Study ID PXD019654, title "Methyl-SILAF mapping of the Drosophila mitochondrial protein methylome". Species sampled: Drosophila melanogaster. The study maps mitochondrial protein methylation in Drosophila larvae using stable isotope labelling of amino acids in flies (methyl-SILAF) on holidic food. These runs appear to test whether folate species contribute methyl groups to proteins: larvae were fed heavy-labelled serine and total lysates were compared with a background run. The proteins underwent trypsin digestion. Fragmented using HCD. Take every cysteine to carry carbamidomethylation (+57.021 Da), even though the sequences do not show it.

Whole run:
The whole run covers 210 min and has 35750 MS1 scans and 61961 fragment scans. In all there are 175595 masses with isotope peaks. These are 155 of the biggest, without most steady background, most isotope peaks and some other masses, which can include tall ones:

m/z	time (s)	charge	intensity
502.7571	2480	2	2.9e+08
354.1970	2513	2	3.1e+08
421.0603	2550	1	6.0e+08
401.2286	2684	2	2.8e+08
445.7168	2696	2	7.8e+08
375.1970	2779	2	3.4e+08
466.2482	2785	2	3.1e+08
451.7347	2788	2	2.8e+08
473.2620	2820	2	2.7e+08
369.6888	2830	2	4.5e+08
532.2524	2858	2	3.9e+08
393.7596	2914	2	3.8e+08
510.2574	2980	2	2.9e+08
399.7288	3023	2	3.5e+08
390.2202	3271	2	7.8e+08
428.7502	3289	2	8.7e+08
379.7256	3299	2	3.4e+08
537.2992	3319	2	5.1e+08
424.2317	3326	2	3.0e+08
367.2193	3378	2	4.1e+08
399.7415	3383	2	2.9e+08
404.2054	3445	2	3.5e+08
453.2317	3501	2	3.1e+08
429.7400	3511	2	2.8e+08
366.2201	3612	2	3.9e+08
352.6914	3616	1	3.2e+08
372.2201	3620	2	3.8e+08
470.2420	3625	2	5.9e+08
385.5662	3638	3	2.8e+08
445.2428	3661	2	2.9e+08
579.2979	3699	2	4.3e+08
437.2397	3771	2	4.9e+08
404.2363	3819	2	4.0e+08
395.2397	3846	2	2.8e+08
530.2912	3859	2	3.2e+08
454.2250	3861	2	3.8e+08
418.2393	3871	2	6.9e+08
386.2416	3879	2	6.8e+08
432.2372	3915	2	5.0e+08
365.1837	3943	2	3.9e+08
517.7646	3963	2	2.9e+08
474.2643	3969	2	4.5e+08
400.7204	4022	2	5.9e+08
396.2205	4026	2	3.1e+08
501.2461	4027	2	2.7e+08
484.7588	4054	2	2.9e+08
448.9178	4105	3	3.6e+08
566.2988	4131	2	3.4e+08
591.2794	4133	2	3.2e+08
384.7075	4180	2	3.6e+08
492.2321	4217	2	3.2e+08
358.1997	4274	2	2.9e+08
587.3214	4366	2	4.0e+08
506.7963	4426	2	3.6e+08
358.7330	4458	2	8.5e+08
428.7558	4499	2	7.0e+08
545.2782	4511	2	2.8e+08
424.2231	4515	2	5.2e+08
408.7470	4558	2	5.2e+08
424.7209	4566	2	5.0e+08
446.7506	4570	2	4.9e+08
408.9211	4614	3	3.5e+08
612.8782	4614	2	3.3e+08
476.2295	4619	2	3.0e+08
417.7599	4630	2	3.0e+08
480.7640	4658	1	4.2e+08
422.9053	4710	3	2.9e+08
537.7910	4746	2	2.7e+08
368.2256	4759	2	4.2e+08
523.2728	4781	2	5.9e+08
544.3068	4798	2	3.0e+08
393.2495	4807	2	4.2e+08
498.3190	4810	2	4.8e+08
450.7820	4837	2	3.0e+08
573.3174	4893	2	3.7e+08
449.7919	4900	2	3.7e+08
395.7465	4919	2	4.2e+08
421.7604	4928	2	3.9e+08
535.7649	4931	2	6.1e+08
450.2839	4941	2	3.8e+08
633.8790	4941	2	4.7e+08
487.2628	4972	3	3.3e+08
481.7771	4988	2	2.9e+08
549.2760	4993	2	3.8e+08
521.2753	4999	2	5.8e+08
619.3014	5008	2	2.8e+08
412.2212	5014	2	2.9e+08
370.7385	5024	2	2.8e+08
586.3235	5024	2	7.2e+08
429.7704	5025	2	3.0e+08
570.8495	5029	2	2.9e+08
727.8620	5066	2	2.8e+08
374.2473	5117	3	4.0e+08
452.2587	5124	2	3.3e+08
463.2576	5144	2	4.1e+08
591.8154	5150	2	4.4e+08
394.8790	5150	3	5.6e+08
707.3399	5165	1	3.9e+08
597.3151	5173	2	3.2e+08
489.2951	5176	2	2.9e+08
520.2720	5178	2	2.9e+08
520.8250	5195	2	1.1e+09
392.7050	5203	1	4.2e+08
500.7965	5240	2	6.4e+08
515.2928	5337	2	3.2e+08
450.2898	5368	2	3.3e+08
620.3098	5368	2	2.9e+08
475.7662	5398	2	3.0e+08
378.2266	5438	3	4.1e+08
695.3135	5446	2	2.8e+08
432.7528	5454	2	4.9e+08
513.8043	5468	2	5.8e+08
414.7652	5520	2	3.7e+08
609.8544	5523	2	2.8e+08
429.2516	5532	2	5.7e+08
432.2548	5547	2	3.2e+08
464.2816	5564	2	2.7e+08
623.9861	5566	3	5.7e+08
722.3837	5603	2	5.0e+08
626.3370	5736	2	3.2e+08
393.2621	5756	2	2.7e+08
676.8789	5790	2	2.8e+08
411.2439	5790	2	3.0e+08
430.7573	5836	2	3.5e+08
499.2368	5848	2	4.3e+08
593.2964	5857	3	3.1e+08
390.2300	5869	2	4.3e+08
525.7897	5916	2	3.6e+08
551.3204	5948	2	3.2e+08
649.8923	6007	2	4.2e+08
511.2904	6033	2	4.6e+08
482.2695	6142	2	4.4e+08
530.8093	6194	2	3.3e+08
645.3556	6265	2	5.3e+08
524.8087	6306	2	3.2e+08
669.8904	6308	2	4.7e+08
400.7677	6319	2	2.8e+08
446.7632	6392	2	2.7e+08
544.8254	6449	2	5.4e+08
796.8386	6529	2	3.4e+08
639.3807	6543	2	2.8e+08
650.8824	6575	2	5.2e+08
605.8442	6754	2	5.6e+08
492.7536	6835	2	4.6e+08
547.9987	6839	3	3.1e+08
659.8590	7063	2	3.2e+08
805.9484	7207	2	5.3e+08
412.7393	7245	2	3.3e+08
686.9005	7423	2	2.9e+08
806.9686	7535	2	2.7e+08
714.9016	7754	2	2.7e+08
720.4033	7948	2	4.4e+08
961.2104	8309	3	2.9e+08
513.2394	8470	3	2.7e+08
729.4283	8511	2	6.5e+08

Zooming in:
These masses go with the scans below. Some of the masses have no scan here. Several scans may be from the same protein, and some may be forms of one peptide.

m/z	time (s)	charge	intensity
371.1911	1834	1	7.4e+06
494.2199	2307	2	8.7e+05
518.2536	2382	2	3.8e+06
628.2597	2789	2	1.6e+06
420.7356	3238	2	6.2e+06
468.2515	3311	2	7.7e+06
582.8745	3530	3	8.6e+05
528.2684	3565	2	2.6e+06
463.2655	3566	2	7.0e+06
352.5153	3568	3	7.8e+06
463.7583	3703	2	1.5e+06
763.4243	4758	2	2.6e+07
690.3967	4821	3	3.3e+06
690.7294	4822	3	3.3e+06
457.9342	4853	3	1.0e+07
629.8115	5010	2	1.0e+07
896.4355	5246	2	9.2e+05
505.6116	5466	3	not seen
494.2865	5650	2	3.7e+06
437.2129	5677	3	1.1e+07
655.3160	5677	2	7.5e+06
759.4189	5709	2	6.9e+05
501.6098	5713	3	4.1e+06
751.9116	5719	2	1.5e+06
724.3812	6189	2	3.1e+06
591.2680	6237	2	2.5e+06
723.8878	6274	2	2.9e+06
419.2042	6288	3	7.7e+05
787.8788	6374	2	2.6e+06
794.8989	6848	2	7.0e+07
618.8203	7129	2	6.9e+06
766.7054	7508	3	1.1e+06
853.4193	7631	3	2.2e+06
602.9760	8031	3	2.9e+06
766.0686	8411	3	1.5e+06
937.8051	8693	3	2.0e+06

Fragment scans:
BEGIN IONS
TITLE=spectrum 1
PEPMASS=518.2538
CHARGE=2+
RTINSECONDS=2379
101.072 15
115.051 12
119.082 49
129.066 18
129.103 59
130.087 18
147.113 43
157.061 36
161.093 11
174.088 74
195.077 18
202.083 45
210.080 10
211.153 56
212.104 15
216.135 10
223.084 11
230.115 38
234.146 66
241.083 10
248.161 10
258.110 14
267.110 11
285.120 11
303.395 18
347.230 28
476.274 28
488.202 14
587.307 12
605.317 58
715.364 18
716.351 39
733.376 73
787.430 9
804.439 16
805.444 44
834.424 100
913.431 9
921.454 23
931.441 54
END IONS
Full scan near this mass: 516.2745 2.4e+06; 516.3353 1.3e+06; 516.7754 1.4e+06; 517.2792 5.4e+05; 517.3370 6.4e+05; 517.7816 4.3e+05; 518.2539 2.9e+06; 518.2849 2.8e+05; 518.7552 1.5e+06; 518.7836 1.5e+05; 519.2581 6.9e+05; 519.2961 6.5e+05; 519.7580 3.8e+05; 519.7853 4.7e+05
Top candidate: NSTQEEISK (confidence 99%)
Protein: Large ribosomal subunit protein mL43 (mRpL43, Q9W1L1)
Matched peaks: 101.072: imm Q; 129.103: y1-18; 130.087: y1-17; 147.113: y1; 174.088: a2; 202.083: b2; 212.104: int TQ-18; 216.135: y2-18; 230.115: int TQ; 234.146: y2; 258.110: int QE; 285.120: b3-18; 347.230: y3; 476.274: y4; 488.202: int TQEE; 587.307: y5-18; 605.317: y5; 715.364: y6-18; 716.351: y6-17; 733.376: y6; 834.424: y7; 921.454: y8

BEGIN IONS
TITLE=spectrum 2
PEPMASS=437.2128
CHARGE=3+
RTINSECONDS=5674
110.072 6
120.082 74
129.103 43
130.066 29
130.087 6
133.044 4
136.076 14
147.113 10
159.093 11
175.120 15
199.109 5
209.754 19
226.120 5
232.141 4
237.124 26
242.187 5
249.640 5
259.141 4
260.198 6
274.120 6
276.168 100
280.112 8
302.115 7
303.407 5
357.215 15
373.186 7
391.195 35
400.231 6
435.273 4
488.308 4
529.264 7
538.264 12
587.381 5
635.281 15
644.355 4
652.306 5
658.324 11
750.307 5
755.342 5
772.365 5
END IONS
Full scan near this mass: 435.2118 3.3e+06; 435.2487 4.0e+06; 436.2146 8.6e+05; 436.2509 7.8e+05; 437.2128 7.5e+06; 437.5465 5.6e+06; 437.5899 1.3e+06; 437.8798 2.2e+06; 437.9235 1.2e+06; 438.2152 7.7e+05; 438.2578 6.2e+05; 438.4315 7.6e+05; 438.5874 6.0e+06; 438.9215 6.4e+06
Top candidate: KLDWDNFDTR (confidence 99%)
Protein: IP11337p (CG5321, Q4V6I6)
Matched peaks: 120.082: imm F; 159.093: imm W; 175.120: y1; 242.187: b2; 259.141: y2-17; 274.120: int DW-28; 276.168: y2; 302.115: int DW; 357.215: b3; 373.186: y3-18; 391.195: y3; 538.264: y4; 635.281: y5-17; 652.306: y5; 658.324: b5; 750.307: y6-17; 755.342: b6-17; 772.365: b6

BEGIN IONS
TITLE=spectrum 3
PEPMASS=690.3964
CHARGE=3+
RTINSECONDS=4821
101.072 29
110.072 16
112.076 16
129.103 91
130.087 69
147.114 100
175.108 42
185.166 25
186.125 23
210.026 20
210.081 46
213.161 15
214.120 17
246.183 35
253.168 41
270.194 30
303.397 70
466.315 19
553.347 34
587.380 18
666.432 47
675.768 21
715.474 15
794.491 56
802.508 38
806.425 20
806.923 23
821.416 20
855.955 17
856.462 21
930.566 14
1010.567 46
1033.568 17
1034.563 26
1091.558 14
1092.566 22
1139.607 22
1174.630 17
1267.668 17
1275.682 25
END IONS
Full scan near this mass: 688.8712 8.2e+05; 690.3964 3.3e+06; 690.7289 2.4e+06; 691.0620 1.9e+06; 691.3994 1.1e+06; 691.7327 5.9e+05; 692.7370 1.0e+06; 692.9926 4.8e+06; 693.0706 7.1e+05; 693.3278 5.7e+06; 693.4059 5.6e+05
Top candidate: IRPVSLQTDEQSKEVLVK (confidence 99%)
Protein: IP11337p (CG5321, Q4V6I6)
Matched peaks: 101.072: imm Q; 129.103: y1-18; 130.087: y1-17; 147.114: y1; 185.166: int VL-28; 213.161: int VL; 246.183: y2; 253.168: b2-17; 270.194: b2; 466.315: b4; 553.347: b5; 587.380: y5; 666.432: b6; 715.474: y6; 794.491: b7; 802.508: y7; 806.425: b14^2+; 806.923: b14^2+ M+1; 855.955: b15^2+; 856.462: b15^2+ M+1; 930.566: y8; 1010.567: b9; 1139.607: b10; 1174.630: y10; 1267.668: b11; 1275.682: y11

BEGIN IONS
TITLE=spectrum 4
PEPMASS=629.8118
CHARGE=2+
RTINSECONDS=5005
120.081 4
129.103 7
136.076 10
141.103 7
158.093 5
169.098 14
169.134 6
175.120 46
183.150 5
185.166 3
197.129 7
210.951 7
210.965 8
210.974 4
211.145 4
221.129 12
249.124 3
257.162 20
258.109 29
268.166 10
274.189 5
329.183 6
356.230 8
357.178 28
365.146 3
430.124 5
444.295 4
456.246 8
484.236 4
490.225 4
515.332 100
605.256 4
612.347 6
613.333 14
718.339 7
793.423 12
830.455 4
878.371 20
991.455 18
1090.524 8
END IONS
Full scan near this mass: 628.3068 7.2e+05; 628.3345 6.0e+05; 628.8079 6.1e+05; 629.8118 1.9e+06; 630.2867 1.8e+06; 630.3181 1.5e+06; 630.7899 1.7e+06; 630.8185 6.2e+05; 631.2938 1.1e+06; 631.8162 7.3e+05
Top candidate: APVICLDEEGR (confidence 99%)
Protein: IP11337p (CG5321, Q4V6I6)
Matched peaks: 141.103: a2; 158.093: y1-17; 169.098: b2; 175.120: y1; 268.166: b3; 490.225: y4; 605.256: y5; 718.339: y6; 878.371: y7; 991.455: y8; 1090.524: y9

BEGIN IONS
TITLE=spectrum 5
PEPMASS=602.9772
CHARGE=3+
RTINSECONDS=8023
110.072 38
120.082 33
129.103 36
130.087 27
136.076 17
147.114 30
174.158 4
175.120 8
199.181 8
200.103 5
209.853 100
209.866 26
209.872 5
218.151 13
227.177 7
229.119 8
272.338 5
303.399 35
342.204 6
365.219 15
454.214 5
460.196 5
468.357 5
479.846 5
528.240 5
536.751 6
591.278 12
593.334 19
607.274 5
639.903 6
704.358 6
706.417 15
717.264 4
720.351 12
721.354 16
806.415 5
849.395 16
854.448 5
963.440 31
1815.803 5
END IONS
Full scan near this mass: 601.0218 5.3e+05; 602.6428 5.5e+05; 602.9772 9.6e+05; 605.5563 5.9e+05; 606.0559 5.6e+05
Top candidate: GMRDFIENHLLDFAK at M+1 (confidence 99%)
Protein: Large ribosomal subunit protein mL43 (mRpL43, Q9W1L1)
Matched peaks: 110.072: imm H; 120.082: imm F; 129.103: y1-18; 130.087: y1-17; 147.114: y1; 199.181: int LL-28; 218.151: y2; 227.177: int LL; 229.119: int LD; 342.204: int LLD; 365.219: y3; 460.196: b4; 593.334: y5; 607.274: b5; 706.417: y6; 720.351: b6; 721.354: b12^2+; 849.395: b7; 963.440: b8

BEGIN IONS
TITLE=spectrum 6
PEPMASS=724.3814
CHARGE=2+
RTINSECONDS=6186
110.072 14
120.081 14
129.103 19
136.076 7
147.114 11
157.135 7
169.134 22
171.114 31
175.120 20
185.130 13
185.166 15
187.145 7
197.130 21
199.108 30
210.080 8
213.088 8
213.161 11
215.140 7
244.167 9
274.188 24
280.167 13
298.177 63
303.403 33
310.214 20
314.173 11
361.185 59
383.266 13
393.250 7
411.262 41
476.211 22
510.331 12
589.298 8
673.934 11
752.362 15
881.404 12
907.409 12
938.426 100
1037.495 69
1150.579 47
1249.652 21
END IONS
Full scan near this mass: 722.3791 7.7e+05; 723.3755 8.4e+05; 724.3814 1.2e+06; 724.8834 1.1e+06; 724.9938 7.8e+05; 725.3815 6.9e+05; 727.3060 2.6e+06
Top candidate: TPVLVGEYLN(deam)GER (confidence 99%)
Protein: Large ribosomal subunit protein mL43 (mRpL43, Q9W1L1)
Matched peaks: 136.076: imm Y; 169.134: int PV-28; 171.114: a2; 175.120: y1; 185.166: int VL-28; 197.130: int PV; 199.108: b2; 213.161: int VL; 280.167: b3-18; 298.177: b3; 310.214: int PVL; 361.185: y3; 383.266: a4; 393.250: b4-18; 411.262: b4; 476.211: y4; 510.331: b5; 589.298: y5; 752.362: y6; 881.404: y7; 938.426: y8; 1037.495: y9; 1150.579: y10; 1249.652: y11

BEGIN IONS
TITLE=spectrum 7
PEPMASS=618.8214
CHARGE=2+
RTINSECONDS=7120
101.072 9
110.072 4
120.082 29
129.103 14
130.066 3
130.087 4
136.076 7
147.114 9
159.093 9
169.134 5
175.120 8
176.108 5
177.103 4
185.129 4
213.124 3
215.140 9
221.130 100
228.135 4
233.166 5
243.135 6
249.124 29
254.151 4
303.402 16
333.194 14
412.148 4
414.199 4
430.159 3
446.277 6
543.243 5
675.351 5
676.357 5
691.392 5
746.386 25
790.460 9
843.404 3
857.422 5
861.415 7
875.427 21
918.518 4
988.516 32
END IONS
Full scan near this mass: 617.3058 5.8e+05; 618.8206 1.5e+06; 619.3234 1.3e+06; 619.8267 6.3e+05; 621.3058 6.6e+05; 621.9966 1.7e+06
Top candidate: TFLEANDLWK (confidence 99%)
Protein: IP17567p (A1A748)
Matched peaks: 120.082: imm F; 129.103: y1-18; 130.087: y1-17; 147.114: y1; 159.093: imm W; 215.140: int LE-28; 221.130: a2; 243.135: int LE; 249.124: b2; 333.194: y2; 414.199: int ANDL; 430.159: int EAND; 446.277: y3; 675.351: y5; 746.386: y6; 857.422: y7-18; 875.427: y7; 988.516: y8

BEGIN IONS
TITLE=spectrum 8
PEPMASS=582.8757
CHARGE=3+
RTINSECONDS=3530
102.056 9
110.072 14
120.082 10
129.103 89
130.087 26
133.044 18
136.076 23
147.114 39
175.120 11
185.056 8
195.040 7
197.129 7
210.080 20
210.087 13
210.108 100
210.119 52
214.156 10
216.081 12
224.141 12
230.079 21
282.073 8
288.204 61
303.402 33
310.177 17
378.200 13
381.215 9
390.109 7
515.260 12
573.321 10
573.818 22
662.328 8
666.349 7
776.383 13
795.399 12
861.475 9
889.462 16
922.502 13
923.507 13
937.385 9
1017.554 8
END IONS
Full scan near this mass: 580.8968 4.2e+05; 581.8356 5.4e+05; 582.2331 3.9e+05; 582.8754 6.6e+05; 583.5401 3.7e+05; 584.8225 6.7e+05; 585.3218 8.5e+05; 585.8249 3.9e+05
Top candidate: DNCMCEDCFHGSSK (confidence 99%)
Protein: IP11337p (CG5321, Q4V6I6)
Matched peaks: 102.056: imm E; 110.072: imm H; 120.082: imm F; 129.103: y1-18; 130.087: y1-17; 133.044: imm C(cam); 147.114: y1; 230.079: b2; 378.200: y4; 390.109: b3; 515.260: y5; 662.328: y6; 937.385: y8

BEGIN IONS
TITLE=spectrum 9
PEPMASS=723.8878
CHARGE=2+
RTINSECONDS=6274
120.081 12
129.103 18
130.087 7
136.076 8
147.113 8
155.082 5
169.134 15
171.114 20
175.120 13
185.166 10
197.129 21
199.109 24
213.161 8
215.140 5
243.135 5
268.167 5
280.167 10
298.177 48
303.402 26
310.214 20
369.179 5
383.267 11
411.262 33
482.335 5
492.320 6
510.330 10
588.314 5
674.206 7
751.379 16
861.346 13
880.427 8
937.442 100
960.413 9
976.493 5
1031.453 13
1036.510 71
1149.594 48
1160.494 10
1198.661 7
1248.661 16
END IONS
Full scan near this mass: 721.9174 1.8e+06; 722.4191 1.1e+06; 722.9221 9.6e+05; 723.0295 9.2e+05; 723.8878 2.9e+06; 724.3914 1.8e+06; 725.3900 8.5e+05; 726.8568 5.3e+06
Relative to scan 6, the neutral mass is about 0.99 Da lighter. The peaks in common include scan 6's b2, b3, b4, b5 and y1. Shifted by that mass: scan 6's y5 to 588.314, y6 to 751.379, y7 to 880.427, y8 to 937.442, y9 to 1036.510.
Top candidate: TPVLVGEYLNGER (confidence 99%)
Protein: Large ribosomal subunit protein mL43 (mRpL43, Q9W1L1)
Matched peaks: 136.076: imm Y; 169.134: int PV-28; 171.114: a2; 175.120: y1; 185.166: int VL-28; 197.129: int PV; 199.109: b2; 213.161: int VL; 280.167: b3-18; 298.177: b3; 310.214: int PVL; 383.267: a4; 411.262: b4; 482.335: a5; 492.320: b5-18; 510.330: b5; 588.314: y5; 751.379: y6; 880.427: y7; 937.442: y8; 1036.510: y9; 1149.594: y10; 1248.661: y11

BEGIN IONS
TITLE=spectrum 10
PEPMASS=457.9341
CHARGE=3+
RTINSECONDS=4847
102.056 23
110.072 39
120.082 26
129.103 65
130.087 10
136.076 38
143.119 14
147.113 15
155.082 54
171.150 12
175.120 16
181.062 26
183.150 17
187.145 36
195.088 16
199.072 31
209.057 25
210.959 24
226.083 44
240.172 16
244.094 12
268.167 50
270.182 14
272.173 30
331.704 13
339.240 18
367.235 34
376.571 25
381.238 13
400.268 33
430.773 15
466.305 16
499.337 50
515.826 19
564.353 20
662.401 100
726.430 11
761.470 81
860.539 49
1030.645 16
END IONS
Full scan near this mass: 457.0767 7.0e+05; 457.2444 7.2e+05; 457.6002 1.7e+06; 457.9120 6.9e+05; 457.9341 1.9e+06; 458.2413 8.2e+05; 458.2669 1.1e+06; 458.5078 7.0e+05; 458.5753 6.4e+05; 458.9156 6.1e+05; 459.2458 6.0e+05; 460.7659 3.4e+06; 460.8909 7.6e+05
Top candidate: ENPGIVVYVKPR at M+1 (confidence 99%)
Protein: Large ribosomal subunit protein mL43 (mRpL43, Q9W1L1)
Matched peaks: 102.056: a1; 136.076: imm Y; 155.082: int PG; 175.120: y1; 226.083: b2-18; 244.094: b2; 268.167: int PGI; 270.182: int GIV; 272.173: y2; 331.704: y5^2+; 367.235: int PGIV; 376.571: y10^3+; 381.238: y6^2+; 400.268: y3; 430.773: y7^2+; 466.305: int PGIVV; 499.337: y4; 515.826: y9^2+; 564.353: y10^2+; 662.401: y5; 761.470: y6; 860.539: y7; 1030.645: y9

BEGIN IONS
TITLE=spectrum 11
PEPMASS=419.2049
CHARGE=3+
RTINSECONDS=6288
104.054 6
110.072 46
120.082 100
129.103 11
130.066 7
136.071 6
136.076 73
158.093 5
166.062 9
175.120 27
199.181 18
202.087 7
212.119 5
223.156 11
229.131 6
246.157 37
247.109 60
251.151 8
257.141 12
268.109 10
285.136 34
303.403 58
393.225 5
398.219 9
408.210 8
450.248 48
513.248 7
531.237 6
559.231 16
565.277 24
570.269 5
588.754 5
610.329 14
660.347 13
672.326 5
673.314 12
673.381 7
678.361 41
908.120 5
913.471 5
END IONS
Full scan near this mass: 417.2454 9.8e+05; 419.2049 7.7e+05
Top candidate: EYFHLDGFAR at M+1 (confidence 99%)
Protein: CG2124 (CG2124, Q86CW2)
Matched peaks: 110.072: imm H; 120.082: imm F; 136.076: imm Y; 158.093: y1-17; 175.120: y1; 223.156: int HL-28; 229.131: y2-17; 246.157: y2; 251.151: int HL; 257.141: int FH-28; 285.136: int FH; 393.225: y3; 398.219: int FHL; 408.210: y7^2+; 450.248: y4; 513.248: int FHLD; 559.231: b4-18; 565.277: y5; 660.347: y6-18; 678.361: y6

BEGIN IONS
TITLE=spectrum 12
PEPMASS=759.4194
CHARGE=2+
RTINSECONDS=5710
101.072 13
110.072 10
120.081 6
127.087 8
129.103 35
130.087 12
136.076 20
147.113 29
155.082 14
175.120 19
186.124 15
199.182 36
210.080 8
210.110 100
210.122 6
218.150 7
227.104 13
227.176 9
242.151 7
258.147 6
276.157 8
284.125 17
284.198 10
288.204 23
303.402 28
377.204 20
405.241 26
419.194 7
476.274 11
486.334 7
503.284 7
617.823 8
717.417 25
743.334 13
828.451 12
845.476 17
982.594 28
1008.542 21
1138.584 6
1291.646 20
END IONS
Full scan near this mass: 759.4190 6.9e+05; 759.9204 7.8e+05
Top candidate: LLGPEYQGALVTEK (confidence 99%)
Protein: CG2124 (CG2124, Q86CW2)
Matched peaks: 101.072: imm Q; 129.103: y1-18; 130.087: y1-17; 136.076: imm Y; 147.113: y1; 199.182: a2; 227.176: b2; 242.151: int GAL; 258.147: y2-18; 276.157: y2; 284.125: int GPE; 284.198: b3; 377.204: y3; 476.274: y4; 617.823: y11^2+; 717.417: y7; 828.451: y8-17; 845.476: y8; 1008.542: y9

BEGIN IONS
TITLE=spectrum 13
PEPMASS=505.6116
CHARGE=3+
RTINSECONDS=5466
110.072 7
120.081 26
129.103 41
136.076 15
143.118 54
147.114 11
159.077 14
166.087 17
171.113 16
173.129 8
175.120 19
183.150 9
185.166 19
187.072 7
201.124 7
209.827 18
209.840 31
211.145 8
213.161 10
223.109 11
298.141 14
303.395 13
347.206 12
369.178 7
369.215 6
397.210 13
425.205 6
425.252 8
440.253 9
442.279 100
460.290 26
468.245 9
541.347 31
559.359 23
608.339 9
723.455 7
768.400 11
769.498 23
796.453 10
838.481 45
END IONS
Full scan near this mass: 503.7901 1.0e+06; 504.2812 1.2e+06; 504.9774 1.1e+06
Top candidate: DAISMIHRPVTFK (confidence 90%)
Protein: CG2124 (CG2124, Q86CW2)
Matched peaks: 110.072: imm H; 120.081: imm F; 129.103: y1-18; 147.114: y1; 159.077: a2; 187.072: b2; 369.178: b4-18; 608.339: y10^2+

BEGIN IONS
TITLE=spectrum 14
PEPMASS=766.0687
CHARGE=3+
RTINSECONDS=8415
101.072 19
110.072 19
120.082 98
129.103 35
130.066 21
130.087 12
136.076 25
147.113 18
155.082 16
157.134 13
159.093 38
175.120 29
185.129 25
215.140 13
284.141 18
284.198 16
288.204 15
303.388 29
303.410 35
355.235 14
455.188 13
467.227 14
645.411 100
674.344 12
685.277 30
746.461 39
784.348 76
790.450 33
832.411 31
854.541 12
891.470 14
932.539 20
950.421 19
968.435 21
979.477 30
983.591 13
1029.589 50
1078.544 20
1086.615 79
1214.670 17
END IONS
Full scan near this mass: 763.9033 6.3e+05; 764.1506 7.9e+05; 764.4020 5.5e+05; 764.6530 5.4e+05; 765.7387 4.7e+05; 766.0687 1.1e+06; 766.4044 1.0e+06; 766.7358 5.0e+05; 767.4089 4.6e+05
Top candidate: MWHTEVPSIQGPWTPFLLR at M+1 (confidence 99%)
Protein: Large ribosomal subunit protein mL43 (mRpL43, Q9W1L1)
Matched peaks: 101.072: imm Q; 110.072: imm H; 120.082: imm F; 155.082: int GP; 159.093: imm W; 175.120: y1; 284.141: int PW; 288.204: y2; 455.188: b3; 467.227: int HTEV; 645.411: y5; 685.277: b5; 746.461: y6; 784.348: b6; 932.539: y7; 950.421: b8-18; 968.435: b8; 1029.589: y8; 1086.615: y9; 1214.670: y10

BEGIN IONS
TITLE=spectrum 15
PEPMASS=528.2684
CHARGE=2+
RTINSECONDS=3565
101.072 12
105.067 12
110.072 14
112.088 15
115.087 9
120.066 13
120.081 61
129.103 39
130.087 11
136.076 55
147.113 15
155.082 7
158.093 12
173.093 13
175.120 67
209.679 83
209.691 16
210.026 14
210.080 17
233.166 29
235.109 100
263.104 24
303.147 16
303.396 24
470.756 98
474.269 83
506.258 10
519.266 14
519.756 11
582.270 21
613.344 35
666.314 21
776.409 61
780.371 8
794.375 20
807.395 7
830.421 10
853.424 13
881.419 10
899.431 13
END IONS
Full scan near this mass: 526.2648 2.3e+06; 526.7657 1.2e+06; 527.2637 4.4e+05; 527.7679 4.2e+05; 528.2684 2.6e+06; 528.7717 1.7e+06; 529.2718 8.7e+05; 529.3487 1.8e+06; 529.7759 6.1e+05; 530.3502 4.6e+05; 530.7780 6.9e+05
Top candidate: DFYRPTTR (confidence 98%)
Protein: IP11337p (CG5321, Q4V6I6)
Matched peaks: 112.088: imm R-17; 120.081: imm F; 136.076: imm Y; 158.093: y1-17; 175.120: y1; 235.109: a2; 263.104: b2; 470.756: y7^2+; 474.269: y4; 519.266: precursor-18^2+; 519.756: precursor-17^2+; 582.270: b4; 613.344: y5-17; 776.409: y6-17; 780.371: b6; 853.424: a7; 881.419: b7

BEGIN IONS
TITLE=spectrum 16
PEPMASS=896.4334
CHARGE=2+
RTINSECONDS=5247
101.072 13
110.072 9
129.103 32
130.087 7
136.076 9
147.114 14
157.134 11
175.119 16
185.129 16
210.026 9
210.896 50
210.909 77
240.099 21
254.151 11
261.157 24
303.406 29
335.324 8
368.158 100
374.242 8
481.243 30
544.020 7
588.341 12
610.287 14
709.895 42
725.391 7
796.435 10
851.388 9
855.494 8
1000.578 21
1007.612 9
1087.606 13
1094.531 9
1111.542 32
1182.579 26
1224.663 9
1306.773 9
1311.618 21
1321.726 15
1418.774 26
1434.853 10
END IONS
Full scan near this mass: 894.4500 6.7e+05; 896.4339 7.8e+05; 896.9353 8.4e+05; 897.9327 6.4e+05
Top candidate: (pyro)-QQQLEAGEEAHDVLNK (confidence 99%)
Protein: Large ribosomal subunit protein mL43 (mRpL43, Q9W1L1)
Matched peaks: 101.072: imm Q; 110.072: imm H; 129.103: y1-18; 130.087: y1-17; 147.114: y1; 240.099: b2; 261.157: y2; 368.158: b3; 374.242: y3; 481.243: b4; 588.341: y5; 610.287: b5; 725.391: y6; 796.435: y7; 1111.542: y10; 1182.579: y11; 1311.618: y12

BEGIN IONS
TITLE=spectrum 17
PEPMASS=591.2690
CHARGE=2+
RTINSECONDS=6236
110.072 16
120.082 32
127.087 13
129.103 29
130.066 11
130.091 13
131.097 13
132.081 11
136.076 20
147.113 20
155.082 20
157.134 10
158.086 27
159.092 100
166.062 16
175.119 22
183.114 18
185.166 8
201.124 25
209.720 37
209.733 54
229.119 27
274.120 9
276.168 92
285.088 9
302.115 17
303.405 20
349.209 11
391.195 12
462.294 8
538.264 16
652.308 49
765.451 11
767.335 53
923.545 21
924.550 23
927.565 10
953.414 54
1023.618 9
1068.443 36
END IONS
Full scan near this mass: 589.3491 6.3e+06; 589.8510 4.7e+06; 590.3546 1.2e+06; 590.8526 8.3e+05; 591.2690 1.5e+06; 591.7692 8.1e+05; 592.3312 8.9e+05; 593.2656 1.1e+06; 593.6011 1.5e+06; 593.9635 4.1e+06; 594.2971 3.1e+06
Compared with scan 2, this peptide measures about 128.09 Da lighter. The peaks in common include scan 2's y1, y2, y3, y4 and y5. Shifted by that mass: scan 2's b3 to 229.119 (b2 here).
Top candidate: LDWDNFDTR (confidence 99%)
Protein: IP11337p (CG5321, Q4V6I6)
Matched peaks: 120.082: imm F; 159.092: imm W; 175.119: y1; 201.124: a2; 229.119: b2; 274.120: int DW-28; 276.168: y2; 302.115: int DW; 391.195: y3; 538.264: y4; 652.308: y5; 767.335: y6; 953.414: y7; 1068.443: y8

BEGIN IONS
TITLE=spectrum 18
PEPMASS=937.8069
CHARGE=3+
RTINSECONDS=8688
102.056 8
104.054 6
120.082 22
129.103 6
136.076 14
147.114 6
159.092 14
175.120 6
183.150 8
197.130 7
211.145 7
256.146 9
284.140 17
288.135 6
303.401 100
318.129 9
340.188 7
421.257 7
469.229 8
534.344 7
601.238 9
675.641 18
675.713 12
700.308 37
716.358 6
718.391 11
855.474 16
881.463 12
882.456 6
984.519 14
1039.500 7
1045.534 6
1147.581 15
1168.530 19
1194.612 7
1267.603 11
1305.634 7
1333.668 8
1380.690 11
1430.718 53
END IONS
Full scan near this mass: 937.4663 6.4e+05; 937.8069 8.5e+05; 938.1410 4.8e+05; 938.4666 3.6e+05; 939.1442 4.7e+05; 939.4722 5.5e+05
Top candidate: DSHFNVPLEEVLPWYESYALFVR at M+1 (confidence 99%)
Protein: IP11337p (CG5321, Q4V6I6)
Matched peaks: 102.056: imm E; 120.082: imm F; 136.076: imm Y; 159.092: imm W; 175.120: y1; 183.150: int PL-28; 197.130: int VP; 211.145: int PL; 256.146: int PW-28; 284.140: int PW; 340.188: int PLE; 421.257: y3; 469.229: int PLEE; 534.344: y4; 601.238: b5; 700.308: b6; 855.474: y7; 984.519: y8; 1039.500: b9; 1147.581: y9; 1168.530: b10; 1267.603: b11; 1333.668: y10; 1380.690: b12; 1430.718: y11

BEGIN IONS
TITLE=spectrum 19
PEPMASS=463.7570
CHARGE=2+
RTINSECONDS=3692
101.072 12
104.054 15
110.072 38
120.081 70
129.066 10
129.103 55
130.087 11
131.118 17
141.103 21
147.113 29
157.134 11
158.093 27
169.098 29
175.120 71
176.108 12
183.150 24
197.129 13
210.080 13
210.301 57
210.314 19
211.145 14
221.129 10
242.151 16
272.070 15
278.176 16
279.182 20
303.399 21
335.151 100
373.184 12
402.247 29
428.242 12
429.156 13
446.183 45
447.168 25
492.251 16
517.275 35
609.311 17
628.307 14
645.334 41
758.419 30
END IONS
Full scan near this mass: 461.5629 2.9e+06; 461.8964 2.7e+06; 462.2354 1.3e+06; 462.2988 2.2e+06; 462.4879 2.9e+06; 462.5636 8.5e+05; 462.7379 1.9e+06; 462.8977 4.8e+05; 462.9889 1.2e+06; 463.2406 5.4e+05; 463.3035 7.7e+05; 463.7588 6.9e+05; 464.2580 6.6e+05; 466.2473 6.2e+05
Top candidate: APLQN(deam)GLGR (confidence 99%)
Protein: Large ribosomal subunit protein mL43 (mRpL43, Q9W1L1)
Matched peaks: 101.072: imm Q; 141.103: a2; 158.093: y1-17; 169.098: b2; 175.120: y1; 402.247: y4; 428.242: y8^2+; 517.275: y5; 628.307: y6-17; 645.334: y6; 758.419: y7

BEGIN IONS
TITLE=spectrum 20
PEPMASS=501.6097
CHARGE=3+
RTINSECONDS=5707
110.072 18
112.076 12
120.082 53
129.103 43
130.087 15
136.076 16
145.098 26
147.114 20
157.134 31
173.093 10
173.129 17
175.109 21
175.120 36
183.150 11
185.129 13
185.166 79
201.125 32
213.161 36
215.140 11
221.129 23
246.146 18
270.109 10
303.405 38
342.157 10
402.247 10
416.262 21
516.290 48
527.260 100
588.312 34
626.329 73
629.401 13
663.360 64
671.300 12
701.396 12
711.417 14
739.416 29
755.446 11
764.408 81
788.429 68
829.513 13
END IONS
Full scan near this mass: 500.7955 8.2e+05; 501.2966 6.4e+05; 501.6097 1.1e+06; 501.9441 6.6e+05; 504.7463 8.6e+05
Top candidate: TRPGDVLTFNNIR (confidence 99%)
Protein: IP11337p (CG5321, Q4V6I6)
Matched peaks: 120.082: imm F; 175.120: y1; 185.166: int VL-28; 213.161: int VL; 215.140: int LT; 270.109: int PGD; 402.247: y3; 516.290: y4; 527.260: b5; 626.329: b6; 663.360: y5; 711.417: a7; 739.416: b7; 764.408: y6

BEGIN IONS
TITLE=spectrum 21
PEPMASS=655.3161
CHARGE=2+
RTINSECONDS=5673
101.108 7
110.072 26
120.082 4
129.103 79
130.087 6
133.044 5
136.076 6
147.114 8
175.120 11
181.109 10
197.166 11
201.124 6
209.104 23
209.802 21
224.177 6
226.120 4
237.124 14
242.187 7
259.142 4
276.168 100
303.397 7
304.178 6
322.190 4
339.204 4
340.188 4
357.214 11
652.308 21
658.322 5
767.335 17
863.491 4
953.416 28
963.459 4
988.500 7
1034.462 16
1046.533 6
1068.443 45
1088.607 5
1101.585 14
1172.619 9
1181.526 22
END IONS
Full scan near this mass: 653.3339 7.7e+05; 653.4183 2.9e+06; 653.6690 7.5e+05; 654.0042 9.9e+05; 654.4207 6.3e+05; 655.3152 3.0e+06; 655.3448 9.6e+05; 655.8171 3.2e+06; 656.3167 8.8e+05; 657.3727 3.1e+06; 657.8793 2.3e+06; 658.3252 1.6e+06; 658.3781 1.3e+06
Same neutral mass as scan 2, at another charge and at about the same time. Recurring here: that scan's b2, b3, b5, y1, y2 and y5.
Top candidate: KLDWDNFDTR (confidence 99%)
Protein: IP11337p (CG5321, Q4V6I6)
Matched peaks: 101.108: a1; 120.082: imm F; 175.120: y1; 224.177: b2-18; 242.187: b2; 259.142: y2-17; 276.168: y2; 339.204: b3-18; 340.188: b3-17; 357.214: b3; 652.308: y5; 658.322: b5; 767.335: y6; 953.416: y7; 1034.462: b8; 1068.443: y8; 1181.526: y9

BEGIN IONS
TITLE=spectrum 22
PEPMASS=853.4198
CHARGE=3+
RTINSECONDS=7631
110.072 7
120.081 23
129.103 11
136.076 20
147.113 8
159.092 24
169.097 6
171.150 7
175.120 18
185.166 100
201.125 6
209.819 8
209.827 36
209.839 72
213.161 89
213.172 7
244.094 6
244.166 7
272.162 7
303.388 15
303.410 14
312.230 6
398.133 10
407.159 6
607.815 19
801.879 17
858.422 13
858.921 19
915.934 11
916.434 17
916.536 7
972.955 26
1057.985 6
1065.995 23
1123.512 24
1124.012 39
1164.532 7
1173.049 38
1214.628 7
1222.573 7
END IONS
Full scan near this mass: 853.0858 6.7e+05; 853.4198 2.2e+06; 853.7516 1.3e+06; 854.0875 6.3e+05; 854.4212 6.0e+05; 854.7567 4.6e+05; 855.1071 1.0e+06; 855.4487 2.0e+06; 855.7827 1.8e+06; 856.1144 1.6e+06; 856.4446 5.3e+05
Top candidate: IVVDWNDIGSEDGREFHNIWR at M+1 (confidence 99%)
Protein: IP11337p (CG5321, Q4V6I6)
Matched peaks: 110.072: imm H; 120.081: imm F; 159.092: imm W; 175.120: y1; 185.166: a2; 213.161: b2; 312.230: b3; 607.815: y9^2+; 801.879: y13^2+; 858.422: y14^2+; 858.921: y14^2+ M+1; 915.934: y15^2+; 916.434: y15^2+ M+1; 972.955: y16^2+; 1065.995: y17^2+; 1123.512: y18^2+; 1124.012: y18^2+ M+1; 1164.532: y19-17^2+; 1173.049: y19^2+; 1214.628: y9; 1222.573: y20^2+

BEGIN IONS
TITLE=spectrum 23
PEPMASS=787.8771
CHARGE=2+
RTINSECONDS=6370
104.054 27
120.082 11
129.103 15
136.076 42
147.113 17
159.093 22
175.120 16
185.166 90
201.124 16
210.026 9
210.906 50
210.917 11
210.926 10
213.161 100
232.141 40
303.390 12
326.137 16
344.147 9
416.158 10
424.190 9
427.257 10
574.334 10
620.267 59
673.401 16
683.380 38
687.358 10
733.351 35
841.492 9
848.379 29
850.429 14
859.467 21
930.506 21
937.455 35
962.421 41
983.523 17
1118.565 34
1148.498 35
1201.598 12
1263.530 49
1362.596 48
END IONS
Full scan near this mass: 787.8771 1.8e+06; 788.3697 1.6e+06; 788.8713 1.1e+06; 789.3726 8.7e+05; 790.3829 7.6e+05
Top candidate: IVVDWNDIGSEDGR (confidence 99%)
Protein: IP11337p (CG5321, Q4V6I6)
Matched peaks: 159.093: imm W; 175.120: y1; 185.166: a2; 213.161: b2; 232.141: y2; 416.158: int DWN; 427.257: b4; 620.267: y6; 733.351: y7; 848.379: y8; 962.421: y9; 1148.498: y10; 1263.530: y11; 1362.596: y12

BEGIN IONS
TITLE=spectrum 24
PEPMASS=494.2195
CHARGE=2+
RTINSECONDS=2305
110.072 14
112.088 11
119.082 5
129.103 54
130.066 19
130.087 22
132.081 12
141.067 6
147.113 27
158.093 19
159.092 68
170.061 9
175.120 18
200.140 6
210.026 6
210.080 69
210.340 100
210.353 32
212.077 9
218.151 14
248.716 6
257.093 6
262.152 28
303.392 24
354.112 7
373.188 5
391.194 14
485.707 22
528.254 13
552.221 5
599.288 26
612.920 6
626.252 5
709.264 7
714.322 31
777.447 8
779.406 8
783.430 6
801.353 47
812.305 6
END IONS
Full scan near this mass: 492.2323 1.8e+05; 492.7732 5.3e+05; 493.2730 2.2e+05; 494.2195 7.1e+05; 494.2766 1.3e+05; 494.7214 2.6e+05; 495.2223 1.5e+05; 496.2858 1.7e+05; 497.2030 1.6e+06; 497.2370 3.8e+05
Top candidate: WSDAHESR (confidence 99%)
Protein: IP11337p (CG5321, Q4V6I6)
Matched peaks: 110.072: imm H; 112.088: imm R-17; 158.093: y1-17; 159.092: imm W; 175.120: y1; 262.152: y2; 373.188: y3-18; 391.194: y3; 485.707: precursor-17^2+; 528.254: y4; 599.288: y5; 714.322: y6; 801.353: y7

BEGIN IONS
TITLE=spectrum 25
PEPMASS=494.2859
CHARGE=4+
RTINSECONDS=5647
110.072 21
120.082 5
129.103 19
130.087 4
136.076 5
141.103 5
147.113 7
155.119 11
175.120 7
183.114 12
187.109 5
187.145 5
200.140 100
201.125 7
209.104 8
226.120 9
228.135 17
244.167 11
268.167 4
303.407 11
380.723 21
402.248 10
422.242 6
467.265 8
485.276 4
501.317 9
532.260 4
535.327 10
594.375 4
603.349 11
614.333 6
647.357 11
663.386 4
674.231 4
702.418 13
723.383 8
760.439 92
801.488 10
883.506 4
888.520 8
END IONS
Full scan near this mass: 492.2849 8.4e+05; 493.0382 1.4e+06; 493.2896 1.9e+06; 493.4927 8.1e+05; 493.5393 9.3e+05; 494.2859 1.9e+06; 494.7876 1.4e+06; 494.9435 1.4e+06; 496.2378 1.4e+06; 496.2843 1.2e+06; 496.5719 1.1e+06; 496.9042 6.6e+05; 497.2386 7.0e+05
Top candidate: no reliable match

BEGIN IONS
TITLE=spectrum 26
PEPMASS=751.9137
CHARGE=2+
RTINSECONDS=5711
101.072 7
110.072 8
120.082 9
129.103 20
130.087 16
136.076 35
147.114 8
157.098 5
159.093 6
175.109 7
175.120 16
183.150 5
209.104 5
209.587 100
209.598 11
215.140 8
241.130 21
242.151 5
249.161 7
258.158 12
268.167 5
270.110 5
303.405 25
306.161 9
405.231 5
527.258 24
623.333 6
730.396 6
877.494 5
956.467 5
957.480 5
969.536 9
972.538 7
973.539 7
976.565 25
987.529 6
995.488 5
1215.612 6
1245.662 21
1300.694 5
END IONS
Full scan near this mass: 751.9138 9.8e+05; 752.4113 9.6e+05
Top candidate: TRPGDVLTFNNIR (confidence 99%)
Protein: IP11337p (CG5321, Q4V6I6)
Matched peaks: 120.082: imm F; 175.120: y1; 241.130: b2-17; 258.158: b2; 270.110: int PGD; 527.258: b5; 623.333: y11^2+; 877.494: y7; 976.565: y8; 987.529: b9; 1215.612: b11; 1245.662: y11

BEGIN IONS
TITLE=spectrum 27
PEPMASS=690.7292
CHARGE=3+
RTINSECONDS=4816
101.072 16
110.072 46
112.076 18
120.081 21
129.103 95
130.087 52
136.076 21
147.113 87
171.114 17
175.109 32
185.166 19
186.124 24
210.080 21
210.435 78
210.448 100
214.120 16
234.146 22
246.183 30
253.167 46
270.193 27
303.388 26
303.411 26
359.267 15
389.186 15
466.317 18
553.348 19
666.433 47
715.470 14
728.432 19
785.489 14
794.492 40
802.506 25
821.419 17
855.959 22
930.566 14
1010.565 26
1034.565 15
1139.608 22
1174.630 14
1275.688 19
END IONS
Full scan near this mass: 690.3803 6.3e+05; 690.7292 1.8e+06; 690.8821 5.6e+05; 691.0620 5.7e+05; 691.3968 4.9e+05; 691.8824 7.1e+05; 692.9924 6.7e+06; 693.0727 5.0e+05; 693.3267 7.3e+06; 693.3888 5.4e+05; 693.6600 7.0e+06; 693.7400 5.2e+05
Top candidate: IRPVSLQTDEQSKEVLVK at M+1 (confidence 99%)
Protein: IP11337p (CG5321, Q4V6I6)
Matched peaks: 101.072: imm Q; 129.103: y1-18; 130.087: y1-17; 147.113: y1; 246.183: y2; 253.167: b2-17; 270.193: b2; 359.267: y3; 466.317: b4; 553.348: b5; 666.433: b6; 715.470: y6; 794.492: b7; 802.506: y7; 855.959: b15^2+; 930.566: y8; 1010.565: b9; 1139.608: b10; 1174.630: y10; 1275.688: y11

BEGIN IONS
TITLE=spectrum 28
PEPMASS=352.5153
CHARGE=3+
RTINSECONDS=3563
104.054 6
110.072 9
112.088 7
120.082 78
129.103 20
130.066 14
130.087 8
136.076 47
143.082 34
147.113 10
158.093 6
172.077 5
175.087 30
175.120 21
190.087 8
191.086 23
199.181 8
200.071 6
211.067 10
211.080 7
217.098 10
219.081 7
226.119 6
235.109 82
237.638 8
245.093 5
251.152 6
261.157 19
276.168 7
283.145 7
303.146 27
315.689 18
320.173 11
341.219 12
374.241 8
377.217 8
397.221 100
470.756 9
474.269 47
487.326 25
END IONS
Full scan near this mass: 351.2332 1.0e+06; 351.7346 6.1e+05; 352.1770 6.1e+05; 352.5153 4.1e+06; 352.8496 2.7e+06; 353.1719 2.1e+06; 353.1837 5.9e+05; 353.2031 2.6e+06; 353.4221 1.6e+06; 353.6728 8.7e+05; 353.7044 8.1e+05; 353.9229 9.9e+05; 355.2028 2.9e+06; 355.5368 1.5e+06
The same neutral mass as scan 15, at another charge and at about the same time. The peaks in common include scan 15's y1, y4 and y7^2+.
Top candidate: DFYRPTTR (confidence 99%)
Protein: IP11337p (CG5321, Q4V6I6)
Matched peaks: 112.088: imm R-17; 120.082: imm F; 136.076: imm Y; 158.093: y1-17; 175.120: y1; 235.109: a2; 237.638: y4^2+; 245.093: b2-18; 276.168: y2; 315.689: y5^2+; 320.173: int YR; 377.217: y3; 397.221: y6^2+; 470.756: y7^2+; 474.269: y4

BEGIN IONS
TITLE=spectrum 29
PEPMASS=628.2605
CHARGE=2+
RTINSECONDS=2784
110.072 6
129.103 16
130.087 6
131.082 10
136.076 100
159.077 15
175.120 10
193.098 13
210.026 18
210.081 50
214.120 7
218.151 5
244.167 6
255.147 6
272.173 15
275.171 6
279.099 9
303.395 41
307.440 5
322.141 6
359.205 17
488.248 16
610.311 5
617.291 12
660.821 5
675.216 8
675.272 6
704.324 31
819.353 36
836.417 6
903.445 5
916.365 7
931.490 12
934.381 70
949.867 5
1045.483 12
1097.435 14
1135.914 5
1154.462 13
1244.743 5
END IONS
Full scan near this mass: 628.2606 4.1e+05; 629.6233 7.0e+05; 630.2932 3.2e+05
Top candidate: TGYDDSEESPR (confidence 99%)
Protein: IP11337p (CG5321, Q4V6I6)
Matched peaks: 131.082: a2; 136.076: imm Y; 159.077: b2; 175.120: y1; 255.147: y2-17; 272.173: y2; 279.099: int YD; 322.141: b3; 359.205: y3; 488.248: y4; 617.291: y5; 704.324: y6; 819.353: y7; 916.365: y8-18; 934.381: y8; 1097.435: y9; 1154.462: y10

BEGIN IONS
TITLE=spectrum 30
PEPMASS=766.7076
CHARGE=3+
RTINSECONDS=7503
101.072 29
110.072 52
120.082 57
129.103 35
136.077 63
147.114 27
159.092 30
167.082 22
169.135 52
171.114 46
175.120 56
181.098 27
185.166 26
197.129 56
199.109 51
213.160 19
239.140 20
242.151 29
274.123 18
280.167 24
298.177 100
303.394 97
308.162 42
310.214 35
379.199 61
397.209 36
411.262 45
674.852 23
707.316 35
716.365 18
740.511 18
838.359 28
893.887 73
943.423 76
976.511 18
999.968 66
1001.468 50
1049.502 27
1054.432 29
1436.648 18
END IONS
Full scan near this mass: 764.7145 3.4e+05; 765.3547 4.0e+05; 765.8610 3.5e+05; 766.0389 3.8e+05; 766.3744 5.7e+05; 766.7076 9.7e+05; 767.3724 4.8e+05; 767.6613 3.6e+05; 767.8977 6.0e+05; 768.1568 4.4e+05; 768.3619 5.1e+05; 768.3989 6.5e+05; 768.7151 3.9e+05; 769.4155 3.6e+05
Top candidate: TPVLVGEYLNGEREWMSCR at M+2 (confidence 90%)
Protein: Large ribosomal subunit protein mL43 (mRpL43, Q9W1L1)
Matched peaks: 136.077: imm Y; 159.092: imm W; 169.135: int PV-28; 171.114: a2; 175.120: y1; 181.098: b2-18; 185.166: int VL-28; 197.129: int PV; 199.109: b2; 213.160: int VL; 280.167: b3-18; 298.177: b3; 310.214: int PVL; 411.262: b4; 893.887: y14^2+; 943.423: y15^2+; 999.968: y16^2+; 1049.502: y17^2+

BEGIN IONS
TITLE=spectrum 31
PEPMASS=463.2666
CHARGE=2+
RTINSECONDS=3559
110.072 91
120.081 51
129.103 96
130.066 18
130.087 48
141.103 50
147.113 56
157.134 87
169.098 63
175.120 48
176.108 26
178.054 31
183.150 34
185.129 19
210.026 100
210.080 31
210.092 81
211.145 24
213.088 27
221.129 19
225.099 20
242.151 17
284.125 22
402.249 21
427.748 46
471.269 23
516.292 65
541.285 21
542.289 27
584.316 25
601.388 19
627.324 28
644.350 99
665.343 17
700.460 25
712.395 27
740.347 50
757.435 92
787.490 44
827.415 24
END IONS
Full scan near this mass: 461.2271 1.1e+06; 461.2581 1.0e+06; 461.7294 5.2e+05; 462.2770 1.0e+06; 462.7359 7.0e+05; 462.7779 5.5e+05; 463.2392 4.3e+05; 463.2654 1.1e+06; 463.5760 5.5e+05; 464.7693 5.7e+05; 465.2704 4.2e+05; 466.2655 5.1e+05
Relative to scan 19, this peptide measures about 0.98 Da lighter. The peaks in common include that scan's b2, y1 and y4. Shifted by that mass, divided by the ion's charge: scan 19's y5 to 516.292, y6 to 644.350, y7 to 757.435, y8^2+ to 427.748.
Top candidate: APLQNGLGR (confidence 99%)
Protein: Large ribosomal subunit protein mL43 (mRpL43, Q9W1L1)
Matched peaks: 141.103: a2; 169.098: b2; 175.120: y1; 402.249: y4; 427.748: y8^2+; 516.292: y5; 627.324: y6-17; 644.350: y6; 757.435: y7

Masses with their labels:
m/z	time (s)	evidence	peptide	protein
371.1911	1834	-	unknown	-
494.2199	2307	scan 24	WSDAHESR	IP11337p (Q4V6I6)
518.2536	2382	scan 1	NSTQEEISK	mRpL43
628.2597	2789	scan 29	TGYDDSEESPR	IP11337p (Q4V6I6)
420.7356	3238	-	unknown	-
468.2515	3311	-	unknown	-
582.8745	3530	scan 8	DNCMCEDCFHGSSK	IP11337p (Q4V6I6)
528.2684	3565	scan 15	DFYRPTTR	IP11337p (Q4V6I6)
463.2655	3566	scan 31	APLQNGLGR	mRpL43
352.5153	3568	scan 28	DFYRPTTR	IP11337p (Q4V6I6)
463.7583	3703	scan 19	APLQN(deam)GLGR	mRpL43
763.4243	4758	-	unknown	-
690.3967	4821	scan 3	IRPVSLQTDEQSKEVLVK	IP11337p (Q4V6I6)
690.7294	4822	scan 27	IRPVSLQTDEQSKEVLVK at M+1	IP11337p (Q4V6I6)
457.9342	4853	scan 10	ENPGIVVYVKPR at M+1	mRpL43
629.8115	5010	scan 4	APVICLDEEGR	IP11337p (Q4V6I6)
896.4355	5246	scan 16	(pyro)-QQQLEAGEEAHDVLNK	mRpL43
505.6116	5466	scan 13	DAISMIHRPVTFK	CG2124 (Q86CW2)
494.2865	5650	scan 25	unknown	-
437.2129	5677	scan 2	KLDWDNFDTR	IP11337p (Q4V6I6)
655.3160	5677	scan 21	KLDWDNFDTR	IP11337p (Q4V6I6)
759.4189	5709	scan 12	LLGPEYQGALVTEK	CG2124 (Q86CW2)
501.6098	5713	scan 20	TRPGDVLTFNNIR	IP11337p (Q4V6I6)
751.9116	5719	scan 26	TRPGDVLTFNNIR	IP11337p (Q4V6I6)
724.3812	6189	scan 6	TPVLVGEYLN(deam)GER	mRpL43
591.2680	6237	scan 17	LDWDNFDTR	IP11337p (Q4V6I6)
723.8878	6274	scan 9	TPVLVGEYLNGER	mRpL43
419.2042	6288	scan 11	EYFHLDGFAR at M+1	CG2124 (Q86CW2)
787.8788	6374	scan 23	IVVDWNDIGSEDGR	IP11337p (Q4V6I6)
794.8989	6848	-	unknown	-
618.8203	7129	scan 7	TFLEANDLWK	IP17567p (A1A748)
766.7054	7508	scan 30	TPVLVGEYLNGEREWMSCR at M+2	mRpL43
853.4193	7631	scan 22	IVVDWNDIGSEDGREFHNIWR at M+1	IP11337p (Q4V6I6)
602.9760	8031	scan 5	GMRDFIENHLLDFAK at M+1	mRpL43
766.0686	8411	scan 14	MWHTEVPSIQGPWTPFLLR at M+1	mRpL43
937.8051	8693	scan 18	DSHFNVPLEEVLPWYESYALFVR at M+1	IP11337p (Q4V6I6)

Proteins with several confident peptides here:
- Scans 1, 5, 6, 9, 10, 14, 16, 19, 30 and 31: 8 peptides of Large ribosomal subunit protein mL43 (mRpL43, Q9W1L1). These scans cover residues 15-23, 44-70, 74-101, 121-139 and 173-188 of its 192 residues.
- Scans 2, 3, 4, 8, 15, 17, 18, 20, 21, 22, 23, 24, 26, 27, 28 and 29: 12 peptides of IP11337p (CG5321, Q4V6I6). These scans cover residues 64-77, 80-115, 137-144, 289-320, 332-354, 365-377 and 383-393 of its 421 residues.
- Scans 11, 12 and 13: 3 peptides of CG2124 (CG2124, Q86CW2). These scans cover residues 437-460 and 494-506 of its 629 residues.